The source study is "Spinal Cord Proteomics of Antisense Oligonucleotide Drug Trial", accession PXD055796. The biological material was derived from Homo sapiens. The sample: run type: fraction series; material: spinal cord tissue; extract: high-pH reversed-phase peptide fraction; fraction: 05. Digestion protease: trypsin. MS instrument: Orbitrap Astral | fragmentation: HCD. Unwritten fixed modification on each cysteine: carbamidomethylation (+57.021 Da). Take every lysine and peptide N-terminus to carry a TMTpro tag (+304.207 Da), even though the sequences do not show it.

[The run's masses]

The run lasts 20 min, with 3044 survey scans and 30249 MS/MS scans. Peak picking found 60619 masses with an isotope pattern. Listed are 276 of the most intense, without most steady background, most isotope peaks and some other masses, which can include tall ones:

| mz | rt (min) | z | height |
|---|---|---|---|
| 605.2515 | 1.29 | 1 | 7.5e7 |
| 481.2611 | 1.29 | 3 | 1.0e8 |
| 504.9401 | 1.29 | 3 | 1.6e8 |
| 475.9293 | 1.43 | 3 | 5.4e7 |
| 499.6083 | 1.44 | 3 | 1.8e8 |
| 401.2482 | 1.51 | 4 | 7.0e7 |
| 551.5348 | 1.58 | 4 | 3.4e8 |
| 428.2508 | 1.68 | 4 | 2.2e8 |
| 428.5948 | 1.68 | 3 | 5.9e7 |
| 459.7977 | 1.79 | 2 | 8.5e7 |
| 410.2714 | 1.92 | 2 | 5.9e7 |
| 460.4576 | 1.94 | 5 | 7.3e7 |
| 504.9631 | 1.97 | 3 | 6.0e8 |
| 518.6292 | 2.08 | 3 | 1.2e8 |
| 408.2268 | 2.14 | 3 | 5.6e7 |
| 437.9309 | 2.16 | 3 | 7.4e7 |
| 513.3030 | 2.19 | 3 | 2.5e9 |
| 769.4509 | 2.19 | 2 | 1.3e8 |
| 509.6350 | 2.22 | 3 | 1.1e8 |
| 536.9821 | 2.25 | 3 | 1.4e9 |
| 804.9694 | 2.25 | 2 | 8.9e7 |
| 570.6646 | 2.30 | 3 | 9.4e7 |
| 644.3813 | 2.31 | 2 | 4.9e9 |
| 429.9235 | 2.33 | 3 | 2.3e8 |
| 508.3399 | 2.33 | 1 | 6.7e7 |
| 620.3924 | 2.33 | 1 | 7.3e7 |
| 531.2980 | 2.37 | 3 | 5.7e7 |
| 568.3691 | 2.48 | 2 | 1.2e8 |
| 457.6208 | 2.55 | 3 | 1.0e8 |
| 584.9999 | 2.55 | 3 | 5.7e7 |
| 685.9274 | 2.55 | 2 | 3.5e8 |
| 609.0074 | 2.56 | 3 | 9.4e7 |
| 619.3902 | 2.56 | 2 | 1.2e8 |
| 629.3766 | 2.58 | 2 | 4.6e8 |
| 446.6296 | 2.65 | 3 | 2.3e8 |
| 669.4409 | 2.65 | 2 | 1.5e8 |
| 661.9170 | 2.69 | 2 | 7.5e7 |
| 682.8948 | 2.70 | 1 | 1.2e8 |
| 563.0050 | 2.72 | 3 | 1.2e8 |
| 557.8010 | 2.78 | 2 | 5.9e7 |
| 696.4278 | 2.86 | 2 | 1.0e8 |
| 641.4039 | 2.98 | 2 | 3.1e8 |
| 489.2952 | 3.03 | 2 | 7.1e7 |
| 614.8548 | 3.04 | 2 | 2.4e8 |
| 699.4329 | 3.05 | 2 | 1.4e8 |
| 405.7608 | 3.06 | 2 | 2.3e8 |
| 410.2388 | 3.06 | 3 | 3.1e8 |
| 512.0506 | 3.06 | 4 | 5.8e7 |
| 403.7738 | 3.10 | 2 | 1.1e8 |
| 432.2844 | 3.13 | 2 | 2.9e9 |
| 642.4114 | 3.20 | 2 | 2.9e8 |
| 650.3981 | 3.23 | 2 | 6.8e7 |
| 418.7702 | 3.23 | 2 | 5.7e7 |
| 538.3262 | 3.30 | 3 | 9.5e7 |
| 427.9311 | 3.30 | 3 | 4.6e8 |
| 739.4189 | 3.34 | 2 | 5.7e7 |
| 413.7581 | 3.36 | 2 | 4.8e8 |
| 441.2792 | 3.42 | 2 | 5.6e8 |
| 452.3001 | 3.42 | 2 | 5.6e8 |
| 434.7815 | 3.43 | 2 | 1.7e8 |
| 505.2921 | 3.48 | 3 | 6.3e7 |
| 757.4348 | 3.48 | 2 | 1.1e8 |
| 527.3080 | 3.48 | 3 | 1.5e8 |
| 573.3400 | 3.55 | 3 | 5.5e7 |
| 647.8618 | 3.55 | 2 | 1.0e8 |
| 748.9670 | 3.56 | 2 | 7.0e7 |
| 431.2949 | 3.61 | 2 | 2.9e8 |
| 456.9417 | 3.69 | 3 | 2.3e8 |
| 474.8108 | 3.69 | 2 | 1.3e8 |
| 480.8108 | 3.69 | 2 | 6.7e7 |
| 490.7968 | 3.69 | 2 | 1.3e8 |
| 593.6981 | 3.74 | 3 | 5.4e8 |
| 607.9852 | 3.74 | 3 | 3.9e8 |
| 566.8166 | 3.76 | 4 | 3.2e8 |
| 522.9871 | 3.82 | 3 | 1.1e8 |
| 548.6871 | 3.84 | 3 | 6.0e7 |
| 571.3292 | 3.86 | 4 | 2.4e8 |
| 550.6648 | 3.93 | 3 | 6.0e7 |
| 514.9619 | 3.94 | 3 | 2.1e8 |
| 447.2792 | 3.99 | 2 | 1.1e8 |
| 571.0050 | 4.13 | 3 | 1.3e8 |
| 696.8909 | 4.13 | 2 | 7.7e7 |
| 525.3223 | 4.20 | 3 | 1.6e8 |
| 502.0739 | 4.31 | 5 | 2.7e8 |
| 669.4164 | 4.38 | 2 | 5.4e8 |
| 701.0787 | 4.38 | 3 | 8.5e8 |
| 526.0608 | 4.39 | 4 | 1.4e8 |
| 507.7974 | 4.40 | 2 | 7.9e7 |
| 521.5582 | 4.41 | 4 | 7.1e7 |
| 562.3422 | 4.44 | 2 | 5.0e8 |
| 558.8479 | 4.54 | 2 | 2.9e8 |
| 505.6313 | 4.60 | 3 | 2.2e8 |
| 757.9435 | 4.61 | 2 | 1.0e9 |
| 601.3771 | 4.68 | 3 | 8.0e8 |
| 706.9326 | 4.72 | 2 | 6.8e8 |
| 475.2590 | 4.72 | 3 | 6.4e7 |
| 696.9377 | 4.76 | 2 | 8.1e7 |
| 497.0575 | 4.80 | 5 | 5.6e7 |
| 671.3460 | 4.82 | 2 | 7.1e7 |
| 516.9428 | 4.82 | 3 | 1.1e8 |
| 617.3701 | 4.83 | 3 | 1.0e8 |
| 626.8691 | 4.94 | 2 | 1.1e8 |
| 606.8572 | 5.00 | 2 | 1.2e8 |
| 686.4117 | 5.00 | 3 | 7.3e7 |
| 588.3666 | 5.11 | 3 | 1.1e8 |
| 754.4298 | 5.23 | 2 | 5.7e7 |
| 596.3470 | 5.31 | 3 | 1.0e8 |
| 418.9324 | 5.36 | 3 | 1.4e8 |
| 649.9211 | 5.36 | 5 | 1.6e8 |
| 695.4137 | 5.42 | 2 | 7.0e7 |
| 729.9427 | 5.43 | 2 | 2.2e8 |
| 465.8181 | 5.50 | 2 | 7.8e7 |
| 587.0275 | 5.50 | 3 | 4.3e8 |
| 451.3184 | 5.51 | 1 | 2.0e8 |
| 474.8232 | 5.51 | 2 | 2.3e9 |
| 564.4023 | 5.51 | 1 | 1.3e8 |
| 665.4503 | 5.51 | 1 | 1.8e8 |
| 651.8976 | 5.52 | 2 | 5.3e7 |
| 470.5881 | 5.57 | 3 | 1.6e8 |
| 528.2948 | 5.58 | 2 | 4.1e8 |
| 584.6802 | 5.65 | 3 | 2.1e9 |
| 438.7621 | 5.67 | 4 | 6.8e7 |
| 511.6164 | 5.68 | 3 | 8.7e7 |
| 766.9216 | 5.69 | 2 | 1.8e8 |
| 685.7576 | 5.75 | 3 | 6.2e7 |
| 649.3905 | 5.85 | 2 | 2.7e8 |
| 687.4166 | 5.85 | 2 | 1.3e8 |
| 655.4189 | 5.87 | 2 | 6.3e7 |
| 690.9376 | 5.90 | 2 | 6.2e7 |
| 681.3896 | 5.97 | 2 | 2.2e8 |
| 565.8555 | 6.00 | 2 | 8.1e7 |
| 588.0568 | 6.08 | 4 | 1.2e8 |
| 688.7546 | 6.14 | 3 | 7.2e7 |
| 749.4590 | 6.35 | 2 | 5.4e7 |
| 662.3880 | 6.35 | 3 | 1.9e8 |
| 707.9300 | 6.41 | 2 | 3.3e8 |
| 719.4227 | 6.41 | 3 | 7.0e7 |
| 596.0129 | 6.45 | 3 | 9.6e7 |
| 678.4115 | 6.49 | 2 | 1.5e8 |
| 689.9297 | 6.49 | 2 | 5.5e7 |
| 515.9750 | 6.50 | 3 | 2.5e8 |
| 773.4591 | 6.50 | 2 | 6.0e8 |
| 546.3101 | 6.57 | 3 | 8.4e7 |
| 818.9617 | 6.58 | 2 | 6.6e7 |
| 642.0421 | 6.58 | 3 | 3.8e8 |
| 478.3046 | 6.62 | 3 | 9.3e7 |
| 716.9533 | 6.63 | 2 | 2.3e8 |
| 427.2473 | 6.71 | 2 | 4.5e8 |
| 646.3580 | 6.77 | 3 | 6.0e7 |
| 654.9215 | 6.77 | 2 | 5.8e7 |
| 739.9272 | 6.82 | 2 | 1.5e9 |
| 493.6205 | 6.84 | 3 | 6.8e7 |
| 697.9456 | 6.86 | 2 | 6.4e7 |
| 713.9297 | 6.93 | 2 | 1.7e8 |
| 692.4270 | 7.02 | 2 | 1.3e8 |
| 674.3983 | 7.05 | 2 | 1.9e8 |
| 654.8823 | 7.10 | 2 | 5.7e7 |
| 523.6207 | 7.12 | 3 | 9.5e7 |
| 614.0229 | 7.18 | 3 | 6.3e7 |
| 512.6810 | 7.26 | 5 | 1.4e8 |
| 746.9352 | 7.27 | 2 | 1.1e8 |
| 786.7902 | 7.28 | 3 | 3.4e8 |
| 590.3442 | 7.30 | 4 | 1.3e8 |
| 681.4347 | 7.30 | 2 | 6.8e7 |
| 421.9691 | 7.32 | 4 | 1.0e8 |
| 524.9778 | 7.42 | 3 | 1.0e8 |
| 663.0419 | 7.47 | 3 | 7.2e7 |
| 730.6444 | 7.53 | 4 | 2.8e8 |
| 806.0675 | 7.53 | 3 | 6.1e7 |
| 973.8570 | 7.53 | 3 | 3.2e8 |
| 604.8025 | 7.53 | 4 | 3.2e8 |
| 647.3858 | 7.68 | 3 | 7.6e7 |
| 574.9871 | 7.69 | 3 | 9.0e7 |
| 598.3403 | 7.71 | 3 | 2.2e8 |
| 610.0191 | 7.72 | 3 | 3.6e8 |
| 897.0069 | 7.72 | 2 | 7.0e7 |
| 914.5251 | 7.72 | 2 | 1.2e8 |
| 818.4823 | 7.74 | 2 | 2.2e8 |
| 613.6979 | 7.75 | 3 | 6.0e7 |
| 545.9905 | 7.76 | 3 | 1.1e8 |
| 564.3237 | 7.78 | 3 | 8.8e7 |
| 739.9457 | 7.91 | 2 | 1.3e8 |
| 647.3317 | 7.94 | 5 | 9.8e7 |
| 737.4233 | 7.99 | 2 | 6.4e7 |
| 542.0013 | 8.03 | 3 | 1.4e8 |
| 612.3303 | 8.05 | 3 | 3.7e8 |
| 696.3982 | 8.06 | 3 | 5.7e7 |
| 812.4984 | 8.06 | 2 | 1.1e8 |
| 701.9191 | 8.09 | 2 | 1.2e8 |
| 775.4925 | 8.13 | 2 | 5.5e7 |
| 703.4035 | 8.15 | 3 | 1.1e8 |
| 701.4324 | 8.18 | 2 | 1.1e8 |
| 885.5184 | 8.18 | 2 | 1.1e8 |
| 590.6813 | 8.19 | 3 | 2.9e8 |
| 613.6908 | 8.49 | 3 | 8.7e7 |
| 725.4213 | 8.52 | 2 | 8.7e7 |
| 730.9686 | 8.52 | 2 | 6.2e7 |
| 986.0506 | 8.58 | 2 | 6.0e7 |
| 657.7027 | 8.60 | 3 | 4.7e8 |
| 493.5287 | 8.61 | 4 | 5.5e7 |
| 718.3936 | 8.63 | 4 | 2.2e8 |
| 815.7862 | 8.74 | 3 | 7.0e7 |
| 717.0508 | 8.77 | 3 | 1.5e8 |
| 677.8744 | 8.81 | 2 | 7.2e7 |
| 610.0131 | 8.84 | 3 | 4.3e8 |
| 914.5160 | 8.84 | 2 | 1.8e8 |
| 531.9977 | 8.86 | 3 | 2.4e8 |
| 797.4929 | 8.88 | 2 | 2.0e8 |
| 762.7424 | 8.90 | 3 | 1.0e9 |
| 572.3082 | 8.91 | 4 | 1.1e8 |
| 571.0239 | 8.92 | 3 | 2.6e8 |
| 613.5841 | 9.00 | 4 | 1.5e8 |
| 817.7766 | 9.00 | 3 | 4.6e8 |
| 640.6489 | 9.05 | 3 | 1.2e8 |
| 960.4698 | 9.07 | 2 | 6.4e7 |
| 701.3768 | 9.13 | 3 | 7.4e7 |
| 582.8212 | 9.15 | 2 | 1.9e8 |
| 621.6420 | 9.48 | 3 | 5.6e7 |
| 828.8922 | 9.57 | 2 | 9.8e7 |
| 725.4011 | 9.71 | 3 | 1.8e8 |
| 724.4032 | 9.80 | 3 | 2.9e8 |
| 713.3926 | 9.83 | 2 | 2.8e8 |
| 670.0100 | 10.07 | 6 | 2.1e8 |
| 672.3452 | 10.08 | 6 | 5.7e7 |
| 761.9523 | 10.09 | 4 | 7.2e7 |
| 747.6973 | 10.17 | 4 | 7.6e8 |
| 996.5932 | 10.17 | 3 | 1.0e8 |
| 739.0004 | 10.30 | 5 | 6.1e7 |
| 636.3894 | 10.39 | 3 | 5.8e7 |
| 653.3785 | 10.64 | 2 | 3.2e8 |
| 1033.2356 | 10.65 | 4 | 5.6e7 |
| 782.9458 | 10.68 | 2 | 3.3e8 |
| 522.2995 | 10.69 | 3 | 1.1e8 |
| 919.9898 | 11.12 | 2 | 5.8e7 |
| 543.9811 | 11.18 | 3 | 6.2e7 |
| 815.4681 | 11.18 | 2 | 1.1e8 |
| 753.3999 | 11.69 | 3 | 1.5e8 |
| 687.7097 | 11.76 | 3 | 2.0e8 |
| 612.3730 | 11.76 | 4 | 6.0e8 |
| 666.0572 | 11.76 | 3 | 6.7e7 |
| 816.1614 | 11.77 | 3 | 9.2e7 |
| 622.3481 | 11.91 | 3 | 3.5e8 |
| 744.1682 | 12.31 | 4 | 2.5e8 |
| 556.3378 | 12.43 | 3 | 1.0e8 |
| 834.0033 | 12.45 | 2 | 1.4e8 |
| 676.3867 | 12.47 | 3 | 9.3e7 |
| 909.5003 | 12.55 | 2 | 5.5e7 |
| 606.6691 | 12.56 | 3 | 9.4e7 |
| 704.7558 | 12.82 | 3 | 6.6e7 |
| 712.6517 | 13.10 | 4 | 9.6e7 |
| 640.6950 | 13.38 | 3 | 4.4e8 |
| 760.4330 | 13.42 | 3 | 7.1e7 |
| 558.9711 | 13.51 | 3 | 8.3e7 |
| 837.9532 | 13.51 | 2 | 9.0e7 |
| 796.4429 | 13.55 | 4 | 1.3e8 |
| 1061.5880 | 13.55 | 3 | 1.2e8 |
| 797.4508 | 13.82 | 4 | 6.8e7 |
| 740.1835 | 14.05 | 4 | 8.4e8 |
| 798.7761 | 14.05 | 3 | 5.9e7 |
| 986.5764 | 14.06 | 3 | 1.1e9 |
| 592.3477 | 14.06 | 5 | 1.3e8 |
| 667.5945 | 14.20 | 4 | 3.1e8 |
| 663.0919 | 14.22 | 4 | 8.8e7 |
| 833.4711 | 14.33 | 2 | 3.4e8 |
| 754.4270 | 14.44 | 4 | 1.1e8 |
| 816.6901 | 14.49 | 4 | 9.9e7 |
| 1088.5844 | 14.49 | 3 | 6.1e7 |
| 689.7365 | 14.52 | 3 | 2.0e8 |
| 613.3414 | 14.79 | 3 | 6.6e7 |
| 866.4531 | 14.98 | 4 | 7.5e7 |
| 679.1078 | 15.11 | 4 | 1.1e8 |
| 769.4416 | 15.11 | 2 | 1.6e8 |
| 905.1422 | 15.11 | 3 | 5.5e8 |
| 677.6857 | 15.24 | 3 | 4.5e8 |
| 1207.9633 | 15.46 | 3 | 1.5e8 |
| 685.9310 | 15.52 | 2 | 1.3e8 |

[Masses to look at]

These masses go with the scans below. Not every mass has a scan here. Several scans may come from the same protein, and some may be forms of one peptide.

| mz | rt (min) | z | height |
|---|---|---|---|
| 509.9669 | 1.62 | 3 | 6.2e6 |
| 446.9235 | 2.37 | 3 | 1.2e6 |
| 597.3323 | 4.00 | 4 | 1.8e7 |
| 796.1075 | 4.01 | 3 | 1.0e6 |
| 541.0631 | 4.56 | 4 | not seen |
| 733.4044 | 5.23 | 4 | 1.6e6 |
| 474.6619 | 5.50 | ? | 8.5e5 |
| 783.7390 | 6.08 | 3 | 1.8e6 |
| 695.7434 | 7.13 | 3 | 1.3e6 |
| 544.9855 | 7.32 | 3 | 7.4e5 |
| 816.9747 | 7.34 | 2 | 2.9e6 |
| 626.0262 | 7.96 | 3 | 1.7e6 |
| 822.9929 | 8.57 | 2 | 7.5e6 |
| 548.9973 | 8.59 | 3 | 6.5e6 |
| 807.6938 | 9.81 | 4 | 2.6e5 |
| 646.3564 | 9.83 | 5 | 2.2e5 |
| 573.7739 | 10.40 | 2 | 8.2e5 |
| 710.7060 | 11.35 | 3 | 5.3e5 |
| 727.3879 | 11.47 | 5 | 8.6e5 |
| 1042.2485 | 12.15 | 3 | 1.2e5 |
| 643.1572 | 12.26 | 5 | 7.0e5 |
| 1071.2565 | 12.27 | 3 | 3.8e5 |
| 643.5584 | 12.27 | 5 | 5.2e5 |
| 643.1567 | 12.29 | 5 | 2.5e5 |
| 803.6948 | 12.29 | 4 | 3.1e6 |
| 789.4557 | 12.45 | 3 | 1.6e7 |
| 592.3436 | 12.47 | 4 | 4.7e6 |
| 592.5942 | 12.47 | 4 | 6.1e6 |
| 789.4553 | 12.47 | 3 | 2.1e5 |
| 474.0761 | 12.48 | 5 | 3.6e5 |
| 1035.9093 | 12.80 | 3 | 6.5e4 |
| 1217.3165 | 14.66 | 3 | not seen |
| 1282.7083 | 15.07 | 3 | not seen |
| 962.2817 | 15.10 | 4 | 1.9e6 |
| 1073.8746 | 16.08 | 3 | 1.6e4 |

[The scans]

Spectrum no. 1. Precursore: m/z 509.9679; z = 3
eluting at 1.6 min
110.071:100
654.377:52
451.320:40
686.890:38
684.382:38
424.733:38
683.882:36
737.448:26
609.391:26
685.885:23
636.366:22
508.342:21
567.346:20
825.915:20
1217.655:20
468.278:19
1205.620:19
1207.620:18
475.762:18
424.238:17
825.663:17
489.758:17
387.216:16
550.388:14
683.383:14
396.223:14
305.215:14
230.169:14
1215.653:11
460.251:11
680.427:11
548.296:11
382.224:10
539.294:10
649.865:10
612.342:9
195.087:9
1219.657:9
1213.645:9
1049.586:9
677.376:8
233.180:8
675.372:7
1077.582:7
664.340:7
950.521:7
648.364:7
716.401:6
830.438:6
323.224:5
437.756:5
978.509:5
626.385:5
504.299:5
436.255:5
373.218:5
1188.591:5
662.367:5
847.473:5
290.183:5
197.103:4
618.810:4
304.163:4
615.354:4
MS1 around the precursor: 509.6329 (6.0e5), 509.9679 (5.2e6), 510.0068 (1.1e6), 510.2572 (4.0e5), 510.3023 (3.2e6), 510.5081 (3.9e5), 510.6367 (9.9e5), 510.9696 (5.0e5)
Call: YVSHGATGK, 0.90
Explained peaks: 110.071 H immonium, 195.087 int HG, 305.215 intact tag, 387.216 b4-H2O^2, 396.223 b4^2, 424.733 b5^2, 437.756 y6^2, 451.320 y1, 460.251 b6^2, 468.278 b1, 508.342 y2, 567.346 b2, 609.391 y3, 626.385 a3, 636.366 b3-H2O, 654.377 b3, 680.427 y4, 737.448 y5

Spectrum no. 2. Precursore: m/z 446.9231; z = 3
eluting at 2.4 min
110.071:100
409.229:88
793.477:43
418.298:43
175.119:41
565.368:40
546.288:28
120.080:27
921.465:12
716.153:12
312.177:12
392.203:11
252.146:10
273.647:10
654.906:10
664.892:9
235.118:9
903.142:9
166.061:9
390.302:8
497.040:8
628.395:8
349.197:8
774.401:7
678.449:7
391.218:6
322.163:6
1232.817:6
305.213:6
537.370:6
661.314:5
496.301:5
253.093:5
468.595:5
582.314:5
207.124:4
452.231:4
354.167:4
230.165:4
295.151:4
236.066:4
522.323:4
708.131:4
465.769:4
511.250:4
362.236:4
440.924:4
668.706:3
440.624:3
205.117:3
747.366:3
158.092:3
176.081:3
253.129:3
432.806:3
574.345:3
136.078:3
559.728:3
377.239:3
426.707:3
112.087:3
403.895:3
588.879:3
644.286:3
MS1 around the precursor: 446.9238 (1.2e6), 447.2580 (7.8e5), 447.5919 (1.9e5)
Call: LFLDHPHR, 0.99
Explained peaks: 110.071 H immonium, 112.087 R-NH3 immonium, 120.080 F immonium, 158.092 y1-NH3, 175.119 y1, 205.117 y3^2, 207.124 int HP-CO, 235.118 int HP, 253.093 int DH, 273.647 y4^2, 295.151 y2-NH3, 305.213 intact tag, 312.177 y2, 390.302 a1, 391.218 y3-H2O, 392.203 y3-NH3, 409.229 y3, 418.298 b1, 440.924 precursor-H2O^3, 452.231 y7-H2O^2, 465.769 b5^2, 537.370 a2, 546.288 y4, 565.368 b2, 644.286 y5-NH3, 661.314 y5, 678.449 b3, 774.401 y6, 793.477 b4, 921.465 y7

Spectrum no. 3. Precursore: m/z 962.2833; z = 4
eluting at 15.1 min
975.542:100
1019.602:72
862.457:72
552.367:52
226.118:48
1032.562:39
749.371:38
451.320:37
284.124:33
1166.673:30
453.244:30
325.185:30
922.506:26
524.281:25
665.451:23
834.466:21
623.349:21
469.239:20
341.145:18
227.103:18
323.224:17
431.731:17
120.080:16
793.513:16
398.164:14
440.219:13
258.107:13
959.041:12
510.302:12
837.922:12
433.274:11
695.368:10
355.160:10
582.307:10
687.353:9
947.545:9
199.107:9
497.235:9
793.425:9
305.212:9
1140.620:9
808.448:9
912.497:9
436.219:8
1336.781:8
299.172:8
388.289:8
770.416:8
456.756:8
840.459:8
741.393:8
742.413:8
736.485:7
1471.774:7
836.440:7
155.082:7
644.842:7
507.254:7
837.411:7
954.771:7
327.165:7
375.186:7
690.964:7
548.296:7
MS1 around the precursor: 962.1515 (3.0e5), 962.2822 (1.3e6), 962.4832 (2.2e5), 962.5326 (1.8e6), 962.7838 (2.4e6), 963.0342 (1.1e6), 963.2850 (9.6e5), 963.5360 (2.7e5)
Call: QDSNLIGPEGGVLSSTVVPQVQAVFPEGALTK, 0.90
Explained peaks: 120.080 F immonium, 155.082 int GP, 199.107 int PE-CO, 226.118 int PQ, 227.103 int PE, 258.107 int EGA, 284.124 int GPE, 299.172 int VQA, 305.212 intact tag, 325.185 int VPQ, 341.145 int GPEG, 355.160 int PEGA, 375.186 int SSTV, 433.274 b1, 451.320 y1, 453.244 int PQVQ, 510.302 y7^2, 524.281 int PQVQA, 548.296 b2, 552.367 y2, 623.349 int PQVQAV, 665.451 y3, 736.485 y4, 749.371 b4, 793.513 y5, 834.466 a5, 862.457 b5, 947.545 a6, 975.542 b6, 1019.602 y7, 1032.562 b7, 1166.673 y8, 1336.781 y10, 1471.774 b12

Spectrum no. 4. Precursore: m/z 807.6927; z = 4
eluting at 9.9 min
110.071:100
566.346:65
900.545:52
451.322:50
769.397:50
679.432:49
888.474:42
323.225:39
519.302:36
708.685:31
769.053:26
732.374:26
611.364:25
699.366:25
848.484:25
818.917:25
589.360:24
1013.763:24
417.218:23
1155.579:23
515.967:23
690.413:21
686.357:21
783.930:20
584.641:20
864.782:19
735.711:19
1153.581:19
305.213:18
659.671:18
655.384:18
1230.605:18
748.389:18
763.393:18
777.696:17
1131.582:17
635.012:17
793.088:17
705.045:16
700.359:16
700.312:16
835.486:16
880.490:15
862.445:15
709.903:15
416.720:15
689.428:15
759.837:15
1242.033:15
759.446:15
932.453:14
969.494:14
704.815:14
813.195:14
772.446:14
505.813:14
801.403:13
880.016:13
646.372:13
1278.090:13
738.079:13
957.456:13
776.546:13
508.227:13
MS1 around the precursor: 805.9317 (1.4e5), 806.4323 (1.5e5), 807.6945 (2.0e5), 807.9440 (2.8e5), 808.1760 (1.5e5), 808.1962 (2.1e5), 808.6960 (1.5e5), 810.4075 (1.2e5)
Call: QGVTPLHLASQEGHTDM[Oxidation]VTLLLDK, 0.90
Explained peaks: 110.071 H immonium, 305.213 intact tag, 451.322 y1, 519.302 b7^2, 566.346 y2, 589.360 b3, 611.364 b9^2, 646.372 b10-NH3^2, 679.432 y3, 690.413 b4, 709.903 b11-H2O^2, 880.490 b14^2, 900.545 b6, 1153.581 b19-NH3^2

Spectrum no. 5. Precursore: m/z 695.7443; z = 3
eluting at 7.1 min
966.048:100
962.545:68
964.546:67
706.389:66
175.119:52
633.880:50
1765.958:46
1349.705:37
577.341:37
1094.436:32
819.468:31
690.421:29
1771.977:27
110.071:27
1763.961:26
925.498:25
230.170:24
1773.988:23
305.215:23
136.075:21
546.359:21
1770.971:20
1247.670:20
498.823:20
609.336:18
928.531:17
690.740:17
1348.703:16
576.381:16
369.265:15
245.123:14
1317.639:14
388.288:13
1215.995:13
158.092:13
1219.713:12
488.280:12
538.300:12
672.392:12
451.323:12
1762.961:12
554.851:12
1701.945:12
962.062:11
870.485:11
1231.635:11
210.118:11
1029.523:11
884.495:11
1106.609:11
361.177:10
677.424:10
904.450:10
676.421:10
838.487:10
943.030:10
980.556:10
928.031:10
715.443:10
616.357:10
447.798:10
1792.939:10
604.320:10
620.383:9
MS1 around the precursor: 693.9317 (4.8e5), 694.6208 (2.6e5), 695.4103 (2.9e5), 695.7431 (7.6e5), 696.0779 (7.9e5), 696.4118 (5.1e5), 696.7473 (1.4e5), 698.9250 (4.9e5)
Call: KTGEEILPAYLSR, 0.99
Explained peaks: 136.075 Y immonium, 158.092 y1-NH3, 175.119 y1, 245.123 y2-NH3, 305.215 intact tag, 369.265 b1^2, 538.300 y4, 577.341 b5^2, 609.336 y5, 633.880 b6^2, 690.421 b7^2, 706.389 y6, 819.468 y7, 1247.670 y11, 1348.703 y12

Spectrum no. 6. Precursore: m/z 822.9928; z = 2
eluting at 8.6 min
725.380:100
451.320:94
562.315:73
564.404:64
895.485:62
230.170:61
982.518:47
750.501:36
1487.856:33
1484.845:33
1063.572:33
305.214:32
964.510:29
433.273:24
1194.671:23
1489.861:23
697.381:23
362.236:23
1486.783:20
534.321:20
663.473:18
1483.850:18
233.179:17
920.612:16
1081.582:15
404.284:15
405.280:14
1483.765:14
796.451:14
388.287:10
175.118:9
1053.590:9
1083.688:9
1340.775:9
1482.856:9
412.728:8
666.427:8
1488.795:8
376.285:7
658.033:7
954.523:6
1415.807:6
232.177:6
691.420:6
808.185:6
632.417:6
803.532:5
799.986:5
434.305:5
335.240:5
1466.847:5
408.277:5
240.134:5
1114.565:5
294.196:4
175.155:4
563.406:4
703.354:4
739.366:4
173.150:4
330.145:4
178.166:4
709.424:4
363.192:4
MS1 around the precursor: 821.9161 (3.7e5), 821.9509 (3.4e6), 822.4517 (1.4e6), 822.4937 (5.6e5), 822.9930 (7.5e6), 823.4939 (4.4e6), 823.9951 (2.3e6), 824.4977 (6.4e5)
Call: GAEYVASVLK, 0.99
Explained peaks: 305.214 intact tag, 362.236 b1, 405.280 a2, 433.273 b2, 451.320 y1, 534.321 a3, 562.315 b3, 564.404 y2, 663.473 y3, 697.381 a4, 725.380 b4, 750.501 y4, 803.532 y5-H2O, 895.485 b6, 920.612 y6, 954.523 a7, 964.510 b7-H2O, 982.518 b7, 1053.590 a8, 1063.572 b8-H2O, 1081.582 b8, 1194.671 b9

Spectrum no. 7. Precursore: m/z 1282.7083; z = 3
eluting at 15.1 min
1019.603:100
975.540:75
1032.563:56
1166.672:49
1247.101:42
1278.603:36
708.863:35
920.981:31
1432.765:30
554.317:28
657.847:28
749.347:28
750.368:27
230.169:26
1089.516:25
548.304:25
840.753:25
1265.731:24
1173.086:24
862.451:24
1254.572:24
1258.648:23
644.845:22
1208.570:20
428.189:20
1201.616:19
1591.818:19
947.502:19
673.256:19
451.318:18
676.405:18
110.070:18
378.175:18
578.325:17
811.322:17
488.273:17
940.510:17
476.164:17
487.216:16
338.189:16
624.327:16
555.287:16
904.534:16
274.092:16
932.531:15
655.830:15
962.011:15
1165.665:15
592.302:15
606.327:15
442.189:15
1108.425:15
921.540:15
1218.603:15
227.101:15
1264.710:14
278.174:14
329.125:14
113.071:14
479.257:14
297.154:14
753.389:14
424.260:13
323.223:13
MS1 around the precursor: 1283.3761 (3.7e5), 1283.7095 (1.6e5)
Same neutral mass as scan 3, at another charge and at about the same time. Recurring here: scan 3's b2, b5, b6, b7, y1, y7 and y8.
Call: QDSNLIGPEGGVLSSTVVPQVQAVFPEGALTK, 0.90
Explained peaks: 451.318 y1, 548.304 b2, 862.451 b5, 904.534 y6-H2O, 975.540 b6, 1019.603 y7, 1032.563 b7, 1166.672 y8, 1258.648 b9, 1265.731 y9

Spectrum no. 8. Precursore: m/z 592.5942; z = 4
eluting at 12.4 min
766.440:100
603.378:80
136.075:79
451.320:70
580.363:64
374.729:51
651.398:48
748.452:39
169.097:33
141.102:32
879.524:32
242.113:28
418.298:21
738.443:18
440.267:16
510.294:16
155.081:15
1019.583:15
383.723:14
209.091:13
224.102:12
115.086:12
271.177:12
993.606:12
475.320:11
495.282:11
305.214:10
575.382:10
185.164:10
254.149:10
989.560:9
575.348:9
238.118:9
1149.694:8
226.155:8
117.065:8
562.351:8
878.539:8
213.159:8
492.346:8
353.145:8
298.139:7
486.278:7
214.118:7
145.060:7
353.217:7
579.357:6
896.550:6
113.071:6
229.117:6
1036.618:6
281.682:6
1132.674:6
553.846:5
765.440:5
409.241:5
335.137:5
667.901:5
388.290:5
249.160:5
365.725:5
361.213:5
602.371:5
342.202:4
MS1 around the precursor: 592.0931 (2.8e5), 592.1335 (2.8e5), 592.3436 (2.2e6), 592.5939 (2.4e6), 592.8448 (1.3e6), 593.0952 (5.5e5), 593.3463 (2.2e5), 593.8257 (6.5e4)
Call: LGQYIRLVEPGSPAEK via the M+2 peak, 0.80 or LGQ[Deamidated]YIRLVEPGSPAEK via the M+1 peak, 0.10
Explained peaks under the best match: 117.065 int GS-CO, 136.075 Y immonium, 141.102 int PA-CO, 145.060 int GS, 155.081 int PG, 169.097 int PA, 185.164 int LV-CO, 213.159 int LV, 224.102 int PGS-H2O, 229.117 int VE, 242.113 int PGS, 281.682 y2-H2O^2, 298.139 int PAE, 305.214 intact tag, 342.202 int LVE, 365.725 y4-H2O^2, 374.729 y4^2, 409.241 y5-H2O^2, 418.298 b1, 451.320 y1, 475.320 b2, 486.278 y7-H2O^2, 495.282 y7^2, 562.351 y2-H2O, 575.382 a3, 580.363 y2, 603.378 b3, 651.398 y3, 738.443 a4, 748.452 y4, 766.440 b4, 879.524 b5, 989.560 y7

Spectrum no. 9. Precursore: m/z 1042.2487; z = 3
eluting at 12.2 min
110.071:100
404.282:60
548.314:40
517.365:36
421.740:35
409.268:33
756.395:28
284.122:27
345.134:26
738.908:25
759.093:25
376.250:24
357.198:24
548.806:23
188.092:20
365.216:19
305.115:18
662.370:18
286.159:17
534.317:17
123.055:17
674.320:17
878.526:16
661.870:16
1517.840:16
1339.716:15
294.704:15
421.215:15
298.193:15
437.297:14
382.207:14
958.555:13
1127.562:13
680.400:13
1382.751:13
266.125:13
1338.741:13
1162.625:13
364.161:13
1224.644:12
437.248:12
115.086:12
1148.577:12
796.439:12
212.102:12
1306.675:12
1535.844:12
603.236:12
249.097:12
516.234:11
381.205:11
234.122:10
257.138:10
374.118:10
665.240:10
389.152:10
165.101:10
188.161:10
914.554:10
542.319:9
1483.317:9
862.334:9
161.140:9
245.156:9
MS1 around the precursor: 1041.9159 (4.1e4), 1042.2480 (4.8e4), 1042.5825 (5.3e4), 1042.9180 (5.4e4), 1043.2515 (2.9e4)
Call: VIPSQEHLNGPLPVPFTN[Deamidated]GEIQK via the M+1 peak, 0.50
Explained peaks: 110.071 H immonium, 365.216 int GPLP, 382.207 int LNGP, 404.282 b1, 517.365 b2, 548.314 b7^2, 661.870 b9^2, 662.370 b9^2 isotope, 738.908 b11^2, 878.526 y5, 958.555 b6, 1224.644 y8-NH3, 1338.741 y9

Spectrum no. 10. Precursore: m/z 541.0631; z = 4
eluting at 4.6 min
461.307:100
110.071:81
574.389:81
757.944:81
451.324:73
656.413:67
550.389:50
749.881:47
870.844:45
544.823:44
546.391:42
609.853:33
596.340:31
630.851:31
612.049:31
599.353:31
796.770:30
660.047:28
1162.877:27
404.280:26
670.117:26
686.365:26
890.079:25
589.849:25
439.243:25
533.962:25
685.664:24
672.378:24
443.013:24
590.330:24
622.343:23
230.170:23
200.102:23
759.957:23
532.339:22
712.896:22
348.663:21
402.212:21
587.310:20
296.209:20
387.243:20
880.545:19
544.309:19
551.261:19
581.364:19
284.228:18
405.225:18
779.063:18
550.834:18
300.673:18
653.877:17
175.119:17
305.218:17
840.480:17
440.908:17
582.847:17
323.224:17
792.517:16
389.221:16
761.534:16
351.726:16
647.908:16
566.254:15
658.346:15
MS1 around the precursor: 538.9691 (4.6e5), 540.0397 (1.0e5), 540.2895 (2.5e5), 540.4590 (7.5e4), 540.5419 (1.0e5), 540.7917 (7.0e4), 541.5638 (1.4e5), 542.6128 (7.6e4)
Call: VGLQAQPM[Oxidation]HSELVK, 0.99
Explained peaks: 110.071 H immonium, 404.280 b1, 451.324 y1, 461.307 b2, 546.391 a3, 550.389 y2, 574.389 b3, 622.343 y8-NH3^2, 630.851 y8^2, 686.365 y9-NH3^2, 749.881 b11^2, 792.517 y4

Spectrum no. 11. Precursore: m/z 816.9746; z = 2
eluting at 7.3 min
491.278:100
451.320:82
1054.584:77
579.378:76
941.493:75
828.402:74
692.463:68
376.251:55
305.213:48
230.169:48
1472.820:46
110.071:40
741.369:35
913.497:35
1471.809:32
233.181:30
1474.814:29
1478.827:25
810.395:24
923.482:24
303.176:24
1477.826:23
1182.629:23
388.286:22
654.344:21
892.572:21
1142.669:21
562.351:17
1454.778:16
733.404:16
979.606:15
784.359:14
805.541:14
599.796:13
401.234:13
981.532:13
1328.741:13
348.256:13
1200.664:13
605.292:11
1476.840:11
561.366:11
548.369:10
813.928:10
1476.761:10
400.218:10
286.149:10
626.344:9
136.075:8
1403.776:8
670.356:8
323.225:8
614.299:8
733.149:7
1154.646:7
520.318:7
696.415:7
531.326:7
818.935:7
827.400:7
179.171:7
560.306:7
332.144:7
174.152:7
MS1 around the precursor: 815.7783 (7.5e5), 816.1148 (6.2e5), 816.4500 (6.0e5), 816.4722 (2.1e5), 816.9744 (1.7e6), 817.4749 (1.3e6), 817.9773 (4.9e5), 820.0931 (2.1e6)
Call: ADYSSILQK, 0.99
Explained peaks: 136.075 Y immonium, 305.213 intact tag, 348.256 a1, 376.251 b1, 451.320 y1, 491.278 b2, 561.366 y2-H2O, 562.351 y2-NH3, 579.378 y2, 626.344 a3, 654.344 b3, 692.463 y3, 741.369 b4, 805.541 y4, 810.395 b5-H2O, 828.402 b5, 892.572 y5, 913.497 a6, 923.482 b6-H2O, 941.493 b6, 979.606 y6, 1054.584 b7, 1142.669 y7, 1182.629 b8

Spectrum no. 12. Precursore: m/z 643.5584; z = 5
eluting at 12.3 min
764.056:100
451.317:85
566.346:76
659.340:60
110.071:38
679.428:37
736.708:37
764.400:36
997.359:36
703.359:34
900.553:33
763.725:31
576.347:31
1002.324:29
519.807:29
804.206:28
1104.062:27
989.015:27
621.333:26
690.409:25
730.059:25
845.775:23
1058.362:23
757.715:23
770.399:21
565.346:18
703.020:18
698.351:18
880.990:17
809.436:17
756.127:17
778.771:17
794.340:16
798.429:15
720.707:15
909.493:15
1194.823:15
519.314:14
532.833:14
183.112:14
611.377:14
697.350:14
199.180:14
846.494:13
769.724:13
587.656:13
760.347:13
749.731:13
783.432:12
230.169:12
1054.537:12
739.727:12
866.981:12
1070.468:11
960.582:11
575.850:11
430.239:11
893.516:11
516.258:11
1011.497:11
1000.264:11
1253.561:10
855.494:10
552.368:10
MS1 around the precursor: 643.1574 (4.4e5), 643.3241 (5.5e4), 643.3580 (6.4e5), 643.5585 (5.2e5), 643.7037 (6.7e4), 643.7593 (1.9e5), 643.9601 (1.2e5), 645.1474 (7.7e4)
Call: QGVTPLHLASQEGHTDMVTLLLDK via the M+2 peak, 0.99
Explained peaks: 110.071 H immonium, 451.317 y1, 519.314 b7^2, 566.346 y2, 575.850 b8^2, 576.347 b8^2 isotope, 611.377 b9^2, 659.340 b16^3, 679.428 y3, 690.409 b4, 703.020 b17^3, 703.359 b17^3 isotope, 769.724 b19^3, 783.432 b12^2, 900.553 b6

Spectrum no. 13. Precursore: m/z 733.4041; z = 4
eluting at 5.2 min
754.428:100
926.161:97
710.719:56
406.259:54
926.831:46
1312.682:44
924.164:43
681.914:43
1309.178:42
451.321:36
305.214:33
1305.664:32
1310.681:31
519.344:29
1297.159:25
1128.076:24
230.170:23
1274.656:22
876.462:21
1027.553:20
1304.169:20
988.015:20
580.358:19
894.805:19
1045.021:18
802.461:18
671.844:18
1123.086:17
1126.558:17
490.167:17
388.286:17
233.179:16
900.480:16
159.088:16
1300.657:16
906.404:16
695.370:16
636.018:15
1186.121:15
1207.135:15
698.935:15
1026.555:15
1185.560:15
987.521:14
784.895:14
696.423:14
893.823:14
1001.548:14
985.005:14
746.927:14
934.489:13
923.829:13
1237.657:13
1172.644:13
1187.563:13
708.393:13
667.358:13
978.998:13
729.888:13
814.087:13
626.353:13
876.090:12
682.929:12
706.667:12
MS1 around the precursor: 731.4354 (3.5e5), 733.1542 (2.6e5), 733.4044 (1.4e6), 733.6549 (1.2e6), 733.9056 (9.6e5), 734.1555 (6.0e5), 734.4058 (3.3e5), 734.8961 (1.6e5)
Call: TLPADQKPECRPYWEK, 0.99
Explained peaks: 305.214 intact tag, 406.259 b1, 451.321 y1, 519.344 b2, 580.358 y2, 671.844 y7^2, 681.914 b7^2, 784.895 y9^2, 802.461 b5, 1001.548 b12^2, 1026.555 y5

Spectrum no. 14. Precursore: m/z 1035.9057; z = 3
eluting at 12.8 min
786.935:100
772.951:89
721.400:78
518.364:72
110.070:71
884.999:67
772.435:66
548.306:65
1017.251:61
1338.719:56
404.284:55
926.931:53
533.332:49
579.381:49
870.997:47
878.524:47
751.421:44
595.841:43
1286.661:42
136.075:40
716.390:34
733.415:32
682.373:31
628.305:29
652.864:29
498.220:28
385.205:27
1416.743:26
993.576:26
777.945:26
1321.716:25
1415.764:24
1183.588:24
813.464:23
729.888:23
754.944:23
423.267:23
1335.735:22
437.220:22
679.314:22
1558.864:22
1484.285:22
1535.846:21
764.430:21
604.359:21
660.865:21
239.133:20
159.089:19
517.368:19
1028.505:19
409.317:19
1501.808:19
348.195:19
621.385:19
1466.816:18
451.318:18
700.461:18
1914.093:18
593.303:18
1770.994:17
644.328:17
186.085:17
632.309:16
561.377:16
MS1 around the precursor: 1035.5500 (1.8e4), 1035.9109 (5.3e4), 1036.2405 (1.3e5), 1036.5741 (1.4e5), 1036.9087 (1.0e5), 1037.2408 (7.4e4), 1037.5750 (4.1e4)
Call: VIPSQEHLN[Ammonia-loss]GPLPVPFTNGEIQK, 0.35
Explained peaks: 110.070 H immonium, 404.284 b1, 451.318 y1, 517.368 b2, 548.306 b7^2, 579.381 y2, 595.841 b8-H2O^2, 660.865 y9-NH3^2, 721.400 b11-H2O^2, 777.945 b12-H2O^2, 786.935 b12^2, 878.524 y5, 884.999 b14^2, 1286.661 y21-NH3^2

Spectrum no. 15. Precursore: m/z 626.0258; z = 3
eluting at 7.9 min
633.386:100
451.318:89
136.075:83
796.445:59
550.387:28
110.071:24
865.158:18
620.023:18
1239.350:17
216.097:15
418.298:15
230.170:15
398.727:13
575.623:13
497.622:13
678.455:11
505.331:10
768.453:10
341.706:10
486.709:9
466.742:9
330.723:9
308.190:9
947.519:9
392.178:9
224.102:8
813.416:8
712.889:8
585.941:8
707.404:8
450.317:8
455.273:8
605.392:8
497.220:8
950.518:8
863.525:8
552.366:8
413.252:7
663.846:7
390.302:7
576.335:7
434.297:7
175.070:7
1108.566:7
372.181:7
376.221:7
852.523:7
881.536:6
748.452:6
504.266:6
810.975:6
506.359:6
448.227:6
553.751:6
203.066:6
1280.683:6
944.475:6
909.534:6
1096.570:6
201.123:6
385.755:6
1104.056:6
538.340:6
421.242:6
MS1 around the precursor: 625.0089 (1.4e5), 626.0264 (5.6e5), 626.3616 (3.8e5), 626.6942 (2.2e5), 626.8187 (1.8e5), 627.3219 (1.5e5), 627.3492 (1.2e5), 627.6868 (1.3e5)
Call: LSQYLDSSQVK, 0.99
Explained peaks: 136.075 Y immonium, 175.070 int SS, 203.066 int DS, 216.097 int SQ, 390.302 a1, 392.178 int YLD, 418.298 b1, 434.297 y1-NH3, 451.318 y1, 505.331 b2, 550.387 y2, 605.392 a3, 620.023 precursor-H2O^3, 633.386 b3, 748.452 y4-NH3, 768.453 a4, 796.445 b4, 881.536 a5, 909.534 b5, 950.518 y6-NH3

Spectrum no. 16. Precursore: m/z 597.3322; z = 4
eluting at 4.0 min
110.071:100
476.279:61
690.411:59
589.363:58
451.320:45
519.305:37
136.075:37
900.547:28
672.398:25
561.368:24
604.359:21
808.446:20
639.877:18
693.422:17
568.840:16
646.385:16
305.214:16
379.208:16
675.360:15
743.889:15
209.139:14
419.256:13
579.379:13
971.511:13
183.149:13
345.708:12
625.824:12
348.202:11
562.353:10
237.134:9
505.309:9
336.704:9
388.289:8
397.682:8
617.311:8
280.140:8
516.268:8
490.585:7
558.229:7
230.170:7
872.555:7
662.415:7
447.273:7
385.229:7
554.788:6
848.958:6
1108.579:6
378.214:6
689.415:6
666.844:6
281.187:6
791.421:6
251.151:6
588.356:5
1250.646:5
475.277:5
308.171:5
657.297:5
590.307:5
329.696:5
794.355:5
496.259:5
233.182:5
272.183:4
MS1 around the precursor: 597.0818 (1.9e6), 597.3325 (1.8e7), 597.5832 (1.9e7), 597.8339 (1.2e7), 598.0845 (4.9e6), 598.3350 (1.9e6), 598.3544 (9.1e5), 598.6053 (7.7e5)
Call: NGLTPLHVAAHYDNQK, 0.99
Explained peaks: 110.071 H immonium, 136.075 Y immonium, 209.139 int HV-CO, 237.134 int HV, 251.151 int LH, 280.140 int AAH, 305.214 intact tag, 308.171 int HVA, 348.202 int PLH, 379.208 int HVAA, 419.256 b1, 447.273 int PLHV, 451.320 y1, 476.279 b2, 496.259 y10^3, 519.305 b7^2, 554.788 y6^2, 561.368 a3, 562.353 y2-NH3, 568.840 b8^2, 579.379 y2, 589.363 b3, 590.307 y7^2, 604.359 b9^2, 617.311 y8-NH3^2, 625.824 y8^2, 639.877 b10^2, 662.415 a4, 666.844 y9-NH3^2, 672.398 b4-H2O, 675.360 y9^2, 690.411 b4, 693.422 y3, 743.889 y10^2, 791.421 y4-NH3, 808.446 y4, 848.958 y12^2, 872.555 a6, 900.547 b6, 971.511 y5, 1108.579 y6, 1250.646 y8

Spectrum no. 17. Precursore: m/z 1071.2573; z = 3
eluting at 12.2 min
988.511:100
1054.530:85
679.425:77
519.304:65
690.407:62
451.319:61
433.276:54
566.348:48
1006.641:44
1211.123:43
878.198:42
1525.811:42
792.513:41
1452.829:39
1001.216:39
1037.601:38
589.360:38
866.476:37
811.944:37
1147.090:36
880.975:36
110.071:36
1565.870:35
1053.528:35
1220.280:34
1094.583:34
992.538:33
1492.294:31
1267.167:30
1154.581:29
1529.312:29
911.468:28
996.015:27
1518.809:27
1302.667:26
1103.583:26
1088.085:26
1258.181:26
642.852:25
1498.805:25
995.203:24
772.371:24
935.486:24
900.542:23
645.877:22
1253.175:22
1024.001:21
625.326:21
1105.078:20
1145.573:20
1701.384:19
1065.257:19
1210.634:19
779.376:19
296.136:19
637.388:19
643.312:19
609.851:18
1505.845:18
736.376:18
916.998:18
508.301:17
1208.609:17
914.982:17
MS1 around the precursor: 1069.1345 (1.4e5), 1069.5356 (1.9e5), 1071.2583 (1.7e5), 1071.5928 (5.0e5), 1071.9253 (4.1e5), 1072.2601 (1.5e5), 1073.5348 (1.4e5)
Relative to scan 4, this peptide measures about 15.99 Da lighter. Recurring here: that scan's b3, b4, b6, b7^2, y1, y2 and y3.
Call: QGVTPLHLASQEGHTDMVTLLLDK, 0.99
Explained peaks: 110.071 H immonium, 296.136 int GHT, 433.276 b1, 451.319 y1, 519.304 b7^2, 566.348 y2, 589.360 b3, 645.877 b10-H2O^2, 679.425 y3, 690.407 b4, 792.513 y4, 811.944 b13^2, 900.542 b6, 988.511 b16^2, 996.015 y15^2, 1006.641 y6, 1037.601 b7, 1065.257 precursor-H2O^3, 1088.085 y17^2, 1103.583 b18^2, 1145.573 b19-NH3^2, 1210.634 b20^2, 1253.175 y20-NH3^2, 1258.181 b21-H2O^2, 1267.167 b21^2, 1452.829 y10, 1565.870 b12

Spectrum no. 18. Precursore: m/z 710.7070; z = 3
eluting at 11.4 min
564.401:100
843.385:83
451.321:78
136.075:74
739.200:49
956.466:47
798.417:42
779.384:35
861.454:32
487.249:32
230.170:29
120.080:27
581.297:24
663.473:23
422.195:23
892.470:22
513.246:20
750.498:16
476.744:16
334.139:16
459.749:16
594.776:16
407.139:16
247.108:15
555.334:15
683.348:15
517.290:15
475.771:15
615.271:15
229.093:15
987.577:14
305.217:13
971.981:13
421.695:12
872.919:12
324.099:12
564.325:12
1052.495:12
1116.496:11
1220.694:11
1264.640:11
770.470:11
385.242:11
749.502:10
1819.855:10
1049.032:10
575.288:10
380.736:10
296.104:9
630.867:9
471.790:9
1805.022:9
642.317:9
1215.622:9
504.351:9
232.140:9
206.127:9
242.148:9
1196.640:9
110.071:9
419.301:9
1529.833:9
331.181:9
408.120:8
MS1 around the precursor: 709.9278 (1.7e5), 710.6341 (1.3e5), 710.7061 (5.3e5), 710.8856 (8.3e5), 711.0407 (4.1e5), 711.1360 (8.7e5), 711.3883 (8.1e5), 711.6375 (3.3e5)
Call: M[Oxidation]EFDICYTSVLK, 0.99
Explained peaks: 120.080 F immonium, 136.075 Y immonium, 451.321 y1, 517.290 b2-CH4SO, 564.401 y2, 581.297 b2, 663.473 y3, 750.498 y4, 779.384 b4-CH4SO, 843.385 b4, 892.470 b5-CH4SO, 956.466 b5, 1052.495 b6-CH4SO, 1116.496 b6

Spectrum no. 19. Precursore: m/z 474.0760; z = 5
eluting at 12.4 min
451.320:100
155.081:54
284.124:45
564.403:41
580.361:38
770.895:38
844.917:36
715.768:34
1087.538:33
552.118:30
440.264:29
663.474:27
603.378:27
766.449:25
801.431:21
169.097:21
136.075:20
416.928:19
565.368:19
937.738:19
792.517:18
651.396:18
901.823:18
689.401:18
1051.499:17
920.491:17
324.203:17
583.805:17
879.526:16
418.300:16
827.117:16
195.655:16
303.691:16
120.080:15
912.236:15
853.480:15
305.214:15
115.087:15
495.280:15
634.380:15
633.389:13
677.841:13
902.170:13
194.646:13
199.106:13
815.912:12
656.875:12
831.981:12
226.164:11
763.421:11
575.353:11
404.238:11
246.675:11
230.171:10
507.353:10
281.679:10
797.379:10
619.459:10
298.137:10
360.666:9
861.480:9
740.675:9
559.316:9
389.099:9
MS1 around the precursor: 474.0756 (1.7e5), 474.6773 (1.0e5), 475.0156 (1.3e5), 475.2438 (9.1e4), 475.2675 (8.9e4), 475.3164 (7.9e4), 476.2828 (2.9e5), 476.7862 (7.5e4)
Call: LGQYIR[Deamidated]LVEPGSPAEK, 0.85
Explained peaks: 136.075 Y immonium, 226.164 y1^2, 281.679 y2-H2O^2, 284.124 int EPG, 298.137 int PAE, 305.214 intact tag, 418.300 b1, 451.320 y1, 495.280 y7^2, 575.353 b7^2, 580.361 y2, 603.378 b3, 633.389 y3-H2O, 634.380 y3-NH3, 651.396 y3, 656.875 y10-H2O^2, 689.401 b9^2, 766.449 b4, 801.431 b12-NH3^2, 879.526 b5

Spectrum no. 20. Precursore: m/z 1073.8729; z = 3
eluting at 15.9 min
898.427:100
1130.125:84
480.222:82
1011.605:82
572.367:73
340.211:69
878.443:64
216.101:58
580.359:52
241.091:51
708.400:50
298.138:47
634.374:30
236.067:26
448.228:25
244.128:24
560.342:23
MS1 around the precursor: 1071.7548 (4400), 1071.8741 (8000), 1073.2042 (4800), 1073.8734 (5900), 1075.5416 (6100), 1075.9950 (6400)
Call: unknown

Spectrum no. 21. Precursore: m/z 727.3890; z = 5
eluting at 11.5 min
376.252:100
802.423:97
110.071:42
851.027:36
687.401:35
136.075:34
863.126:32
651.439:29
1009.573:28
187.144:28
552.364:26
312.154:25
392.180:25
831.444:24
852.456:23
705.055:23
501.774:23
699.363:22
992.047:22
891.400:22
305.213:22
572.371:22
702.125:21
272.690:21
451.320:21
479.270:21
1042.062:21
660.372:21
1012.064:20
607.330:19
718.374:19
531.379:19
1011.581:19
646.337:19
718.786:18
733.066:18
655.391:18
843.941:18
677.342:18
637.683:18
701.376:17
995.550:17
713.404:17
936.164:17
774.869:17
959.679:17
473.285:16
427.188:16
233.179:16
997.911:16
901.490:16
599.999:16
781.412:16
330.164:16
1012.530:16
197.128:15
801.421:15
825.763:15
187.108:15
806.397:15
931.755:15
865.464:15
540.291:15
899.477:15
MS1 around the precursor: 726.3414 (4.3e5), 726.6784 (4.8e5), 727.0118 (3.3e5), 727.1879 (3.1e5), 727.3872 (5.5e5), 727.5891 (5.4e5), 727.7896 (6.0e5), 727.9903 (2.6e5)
Call: APVDDVTLDYLTALHVAAHCGHYRVTK via the M+2 peak, 0.85
Explained peaks: 110.071 H immonium, 136.075 Y immonium, 305.213 intact tag, 312.154 int PVD, 330.164 int TLD, 376.252 b1, 392.180 int LDY, 451.320 y1, 552.364 y2, 572.371 b3, 651.439 y3, 687.401 b4, 802.423 b5, 901.490 b6

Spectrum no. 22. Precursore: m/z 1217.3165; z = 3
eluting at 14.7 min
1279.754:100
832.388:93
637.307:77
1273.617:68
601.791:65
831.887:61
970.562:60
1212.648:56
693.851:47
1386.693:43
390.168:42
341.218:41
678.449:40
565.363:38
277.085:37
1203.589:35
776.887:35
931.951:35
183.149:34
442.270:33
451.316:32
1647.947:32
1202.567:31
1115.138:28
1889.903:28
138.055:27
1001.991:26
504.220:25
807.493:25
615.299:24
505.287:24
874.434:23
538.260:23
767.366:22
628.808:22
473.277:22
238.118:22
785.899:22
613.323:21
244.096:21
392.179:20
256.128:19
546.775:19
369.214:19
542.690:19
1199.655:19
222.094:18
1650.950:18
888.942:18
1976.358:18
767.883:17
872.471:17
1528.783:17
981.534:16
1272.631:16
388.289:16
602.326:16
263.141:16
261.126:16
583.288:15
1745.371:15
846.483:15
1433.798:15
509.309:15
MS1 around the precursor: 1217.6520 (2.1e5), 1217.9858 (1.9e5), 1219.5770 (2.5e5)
Call: HLEGMSDQAIM[Oxidation]ELNLPTGIPIVYELNK, 0.99
Explained peaks: 238.118 int PTG-H2O, 256.128 int PTG, 261.126 int IM[Oxidation], 277.085 int M[Oxidation]E, 341.218 int LNL, 369.214 int LPTG, 390.168 int IM[Oxidation]E, 392.179 int VYE, 442.270 b1, 451.316 y1, 473.277 int PIVY, 565.363 y2, 601.791 b8^2, 628.808 b9-NH3^2, 637.307 b9^2, 678.449 y3, 693.851 b10^2, 767.366 b11^2, 807.493 y4, 831.887 b12^2, 832.388 b12^2 isotope, 872.471 b5, 970.562 y5, 1001.991 b15^2, 1202.567 b8, 1273.617 b9, 1279.754 y8, 1386.693 b10, 1647.947 y12, 1889.903 b14

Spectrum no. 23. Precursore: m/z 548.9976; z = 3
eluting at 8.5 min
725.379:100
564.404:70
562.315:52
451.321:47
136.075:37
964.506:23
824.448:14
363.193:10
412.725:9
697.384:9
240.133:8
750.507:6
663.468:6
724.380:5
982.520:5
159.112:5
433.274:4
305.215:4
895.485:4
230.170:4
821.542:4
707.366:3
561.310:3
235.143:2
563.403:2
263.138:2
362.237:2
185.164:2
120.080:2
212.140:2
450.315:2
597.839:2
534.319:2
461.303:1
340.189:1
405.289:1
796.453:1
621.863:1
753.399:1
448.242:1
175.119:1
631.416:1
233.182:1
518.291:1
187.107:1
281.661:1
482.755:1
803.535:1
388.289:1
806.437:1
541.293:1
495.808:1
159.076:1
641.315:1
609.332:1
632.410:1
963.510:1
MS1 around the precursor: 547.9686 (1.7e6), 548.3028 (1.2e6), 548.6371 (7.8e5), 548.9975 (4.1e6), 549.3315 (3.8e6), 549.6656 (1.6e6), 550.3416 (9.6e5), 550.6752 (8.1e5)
The same neutral mass as scan 6, in a different charge state and at about the same time. Shared peaks include scan 6's b3, b4, b6, b7, y1, y2, y3 and y4.
Call: GAEYVASVLK, 0.99
Explained peaks: 136.075 Y immonium, 159.076 int AS, 159.112 int SV-CO, 187.107 int SV, 235.143 int YV-CO, 263.138 int YV, 305.215 intact tag, 362.237 b1, 433.274 b2, 451.321 y1, 534.319 a3, 562.315 b3, 564.404 y2, 663.468 y3, 697.384 a4, 707.366 b4-H2O, 725.379 b4, 750.507 y4, 796.453 a5, 803.535 y5-H2O, 806.437 b5-H2O, 821.542 y5, 824.448 b5, 895.485 b6, 964.506 b7-H2O, 982.520 b7

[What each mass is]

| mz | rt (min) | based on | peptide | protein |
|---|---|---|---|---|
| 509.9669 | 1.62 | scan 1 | YVSHGATGK | ASS1 |
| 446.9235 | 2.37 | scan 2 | LFLDHPHR | GCN1 |
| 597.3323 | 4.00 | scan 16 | NGLTPLHVAAHYDNQK | ANK2 |
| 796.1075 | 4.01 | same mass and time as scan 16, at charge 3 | NGLTPLHVAAHYDNQK | ANK2 |
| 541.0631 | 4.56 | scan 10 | VGLQAQPM[Oxidation]HSELVK | ANK2 |
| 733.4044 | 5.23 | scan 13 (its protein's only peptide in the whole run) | TLPADQKPECRPYWEK | FTO (rests on one peptide) |
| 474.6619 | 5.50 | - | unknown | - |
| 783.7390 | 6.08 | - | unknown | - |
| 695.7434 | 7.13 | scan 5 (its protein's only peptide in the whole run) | KTGEEILPAYLSR | RALGAPB (rests on one peptide) |
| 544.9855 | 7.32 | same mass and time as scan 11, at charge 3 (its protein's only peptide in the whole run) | ADYSSILQK | FNBP1 (rests on one peptide) |
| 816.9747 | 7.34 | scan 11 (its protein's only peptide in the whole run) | ADYSSILQK | FNBP1 (rests on one peptide) |
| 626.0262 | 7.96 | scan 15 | LSQYLDSSQVK | GCN1 |
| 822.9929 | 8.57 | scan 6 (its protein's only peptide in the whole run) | GAEYVASVLK | SCIN (rests on one peptide) |
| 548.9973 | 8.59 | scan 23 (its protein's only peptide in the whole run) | GAEYVASVLK | SCIN (rests on one peptide) |
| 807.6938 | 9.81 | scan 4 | QGVTPLHLASQEGHTDM[Oxidation]VTLLLDK | ANK2 |
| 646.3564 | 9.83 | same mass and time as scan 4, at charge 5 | QGVTPLHLASQEGHTDM[Oxidation]VTLLLDK | ANK2 |
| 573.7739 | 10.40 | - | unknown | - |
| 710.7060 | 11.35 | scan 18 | M[Oxidation]EFDICYTSVLK | PGAM2 |
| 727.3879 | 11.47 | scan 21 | APVDDVTLDYLTALHVAAHCGHYRVTK via the M+2 peak | ANK2 |
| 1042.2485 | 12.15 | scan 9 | VIPSQEHLNGPLPVPFTN[Deamidated]GEIQK via the M+1 peak (only a guess) | NHERF1, if the peptide is right |
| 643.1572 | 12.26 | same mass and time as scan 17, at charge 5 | QGVTPLHLASQEGHTDMVTLLLDK | ANK2 |
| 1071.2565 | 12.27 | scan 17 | QGVTPLHLASQEGHTDMVTLLLDK | ANK2 |
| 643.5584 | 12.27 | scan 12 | QGVTPLHLASQEGHTDMVTLLLDK via the M+2 peak | ANK2 |
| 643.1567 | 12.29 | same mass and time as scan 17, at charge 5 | QGVTPLHLASQEGHTDMVTLLLDK | ANK2 |
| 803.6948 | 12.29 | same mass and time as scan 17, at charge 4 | QGVTPLHLASQEGHTDMVTLLLDK | ANK2 |
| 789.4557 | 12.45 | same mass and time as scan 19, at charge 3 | LGQYIR[Deamidated]LVEPGSPAEK | NHERF1 |
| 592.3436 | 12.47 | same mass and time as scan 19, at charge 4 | LGQYIR[Deamidated]LVEPGSPAEK | NHERF1 |
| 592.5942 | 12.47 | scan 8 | LGQYIRLVEPGSPAEK via the M+2 peak (uncertain) | NHERF1 |
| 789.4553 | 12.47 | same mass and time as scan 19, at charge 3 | LGQYIR[Deamidated]LVEPGSPAEK | NHERF1 |
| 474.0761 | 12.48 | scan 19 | LGQYIR[Deamidated]LVEPGSPAEK | NHERF1 |
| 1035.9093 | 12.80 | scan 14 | VIPSQEHLN[Ammonia-loss]GPLPVPFTNGEIQK (only a guess) | NHERF1, if the peptide is right |
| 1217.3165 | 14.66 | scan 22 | HLEGMSDQAIM[Oxidation]ELNLPTGIPIVYELNK | PGAM2 |
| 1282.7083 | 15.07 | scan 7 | QDSNLIGPEGGVLSSTVVPQVQAVFPEGALTK | ANK2 |
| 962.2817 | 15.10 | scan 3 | QDSNLIGPEGGVLSSTVVPQVQAVFPEGALTK | ANK2 |
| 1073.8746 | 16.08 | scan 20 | unknown | - |

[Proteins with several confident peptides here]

- Scans 2 and 15: 2 peptides of Stalled ribosome sensor GCN1 (GCN1, Q92616). These scans cover residues 549-556 and 1244-1254 of its 2671 residues.
- Scans 3, 4, 7, 10, 12, 16, 17 and 21: 5 peptides of Ankyrin-2 (ANK2, Q01484). These scans cover residues 356-382, 595-610, 661-684, 1159-1190 and 1194-1207 of its 3957 residues.
- Scans 18 and 22: 2 peptides of Phosphoglycerate mutase 2 (PGAM2, P15259). These scans cover residues 50-61 and 196-222 of its 253 residues.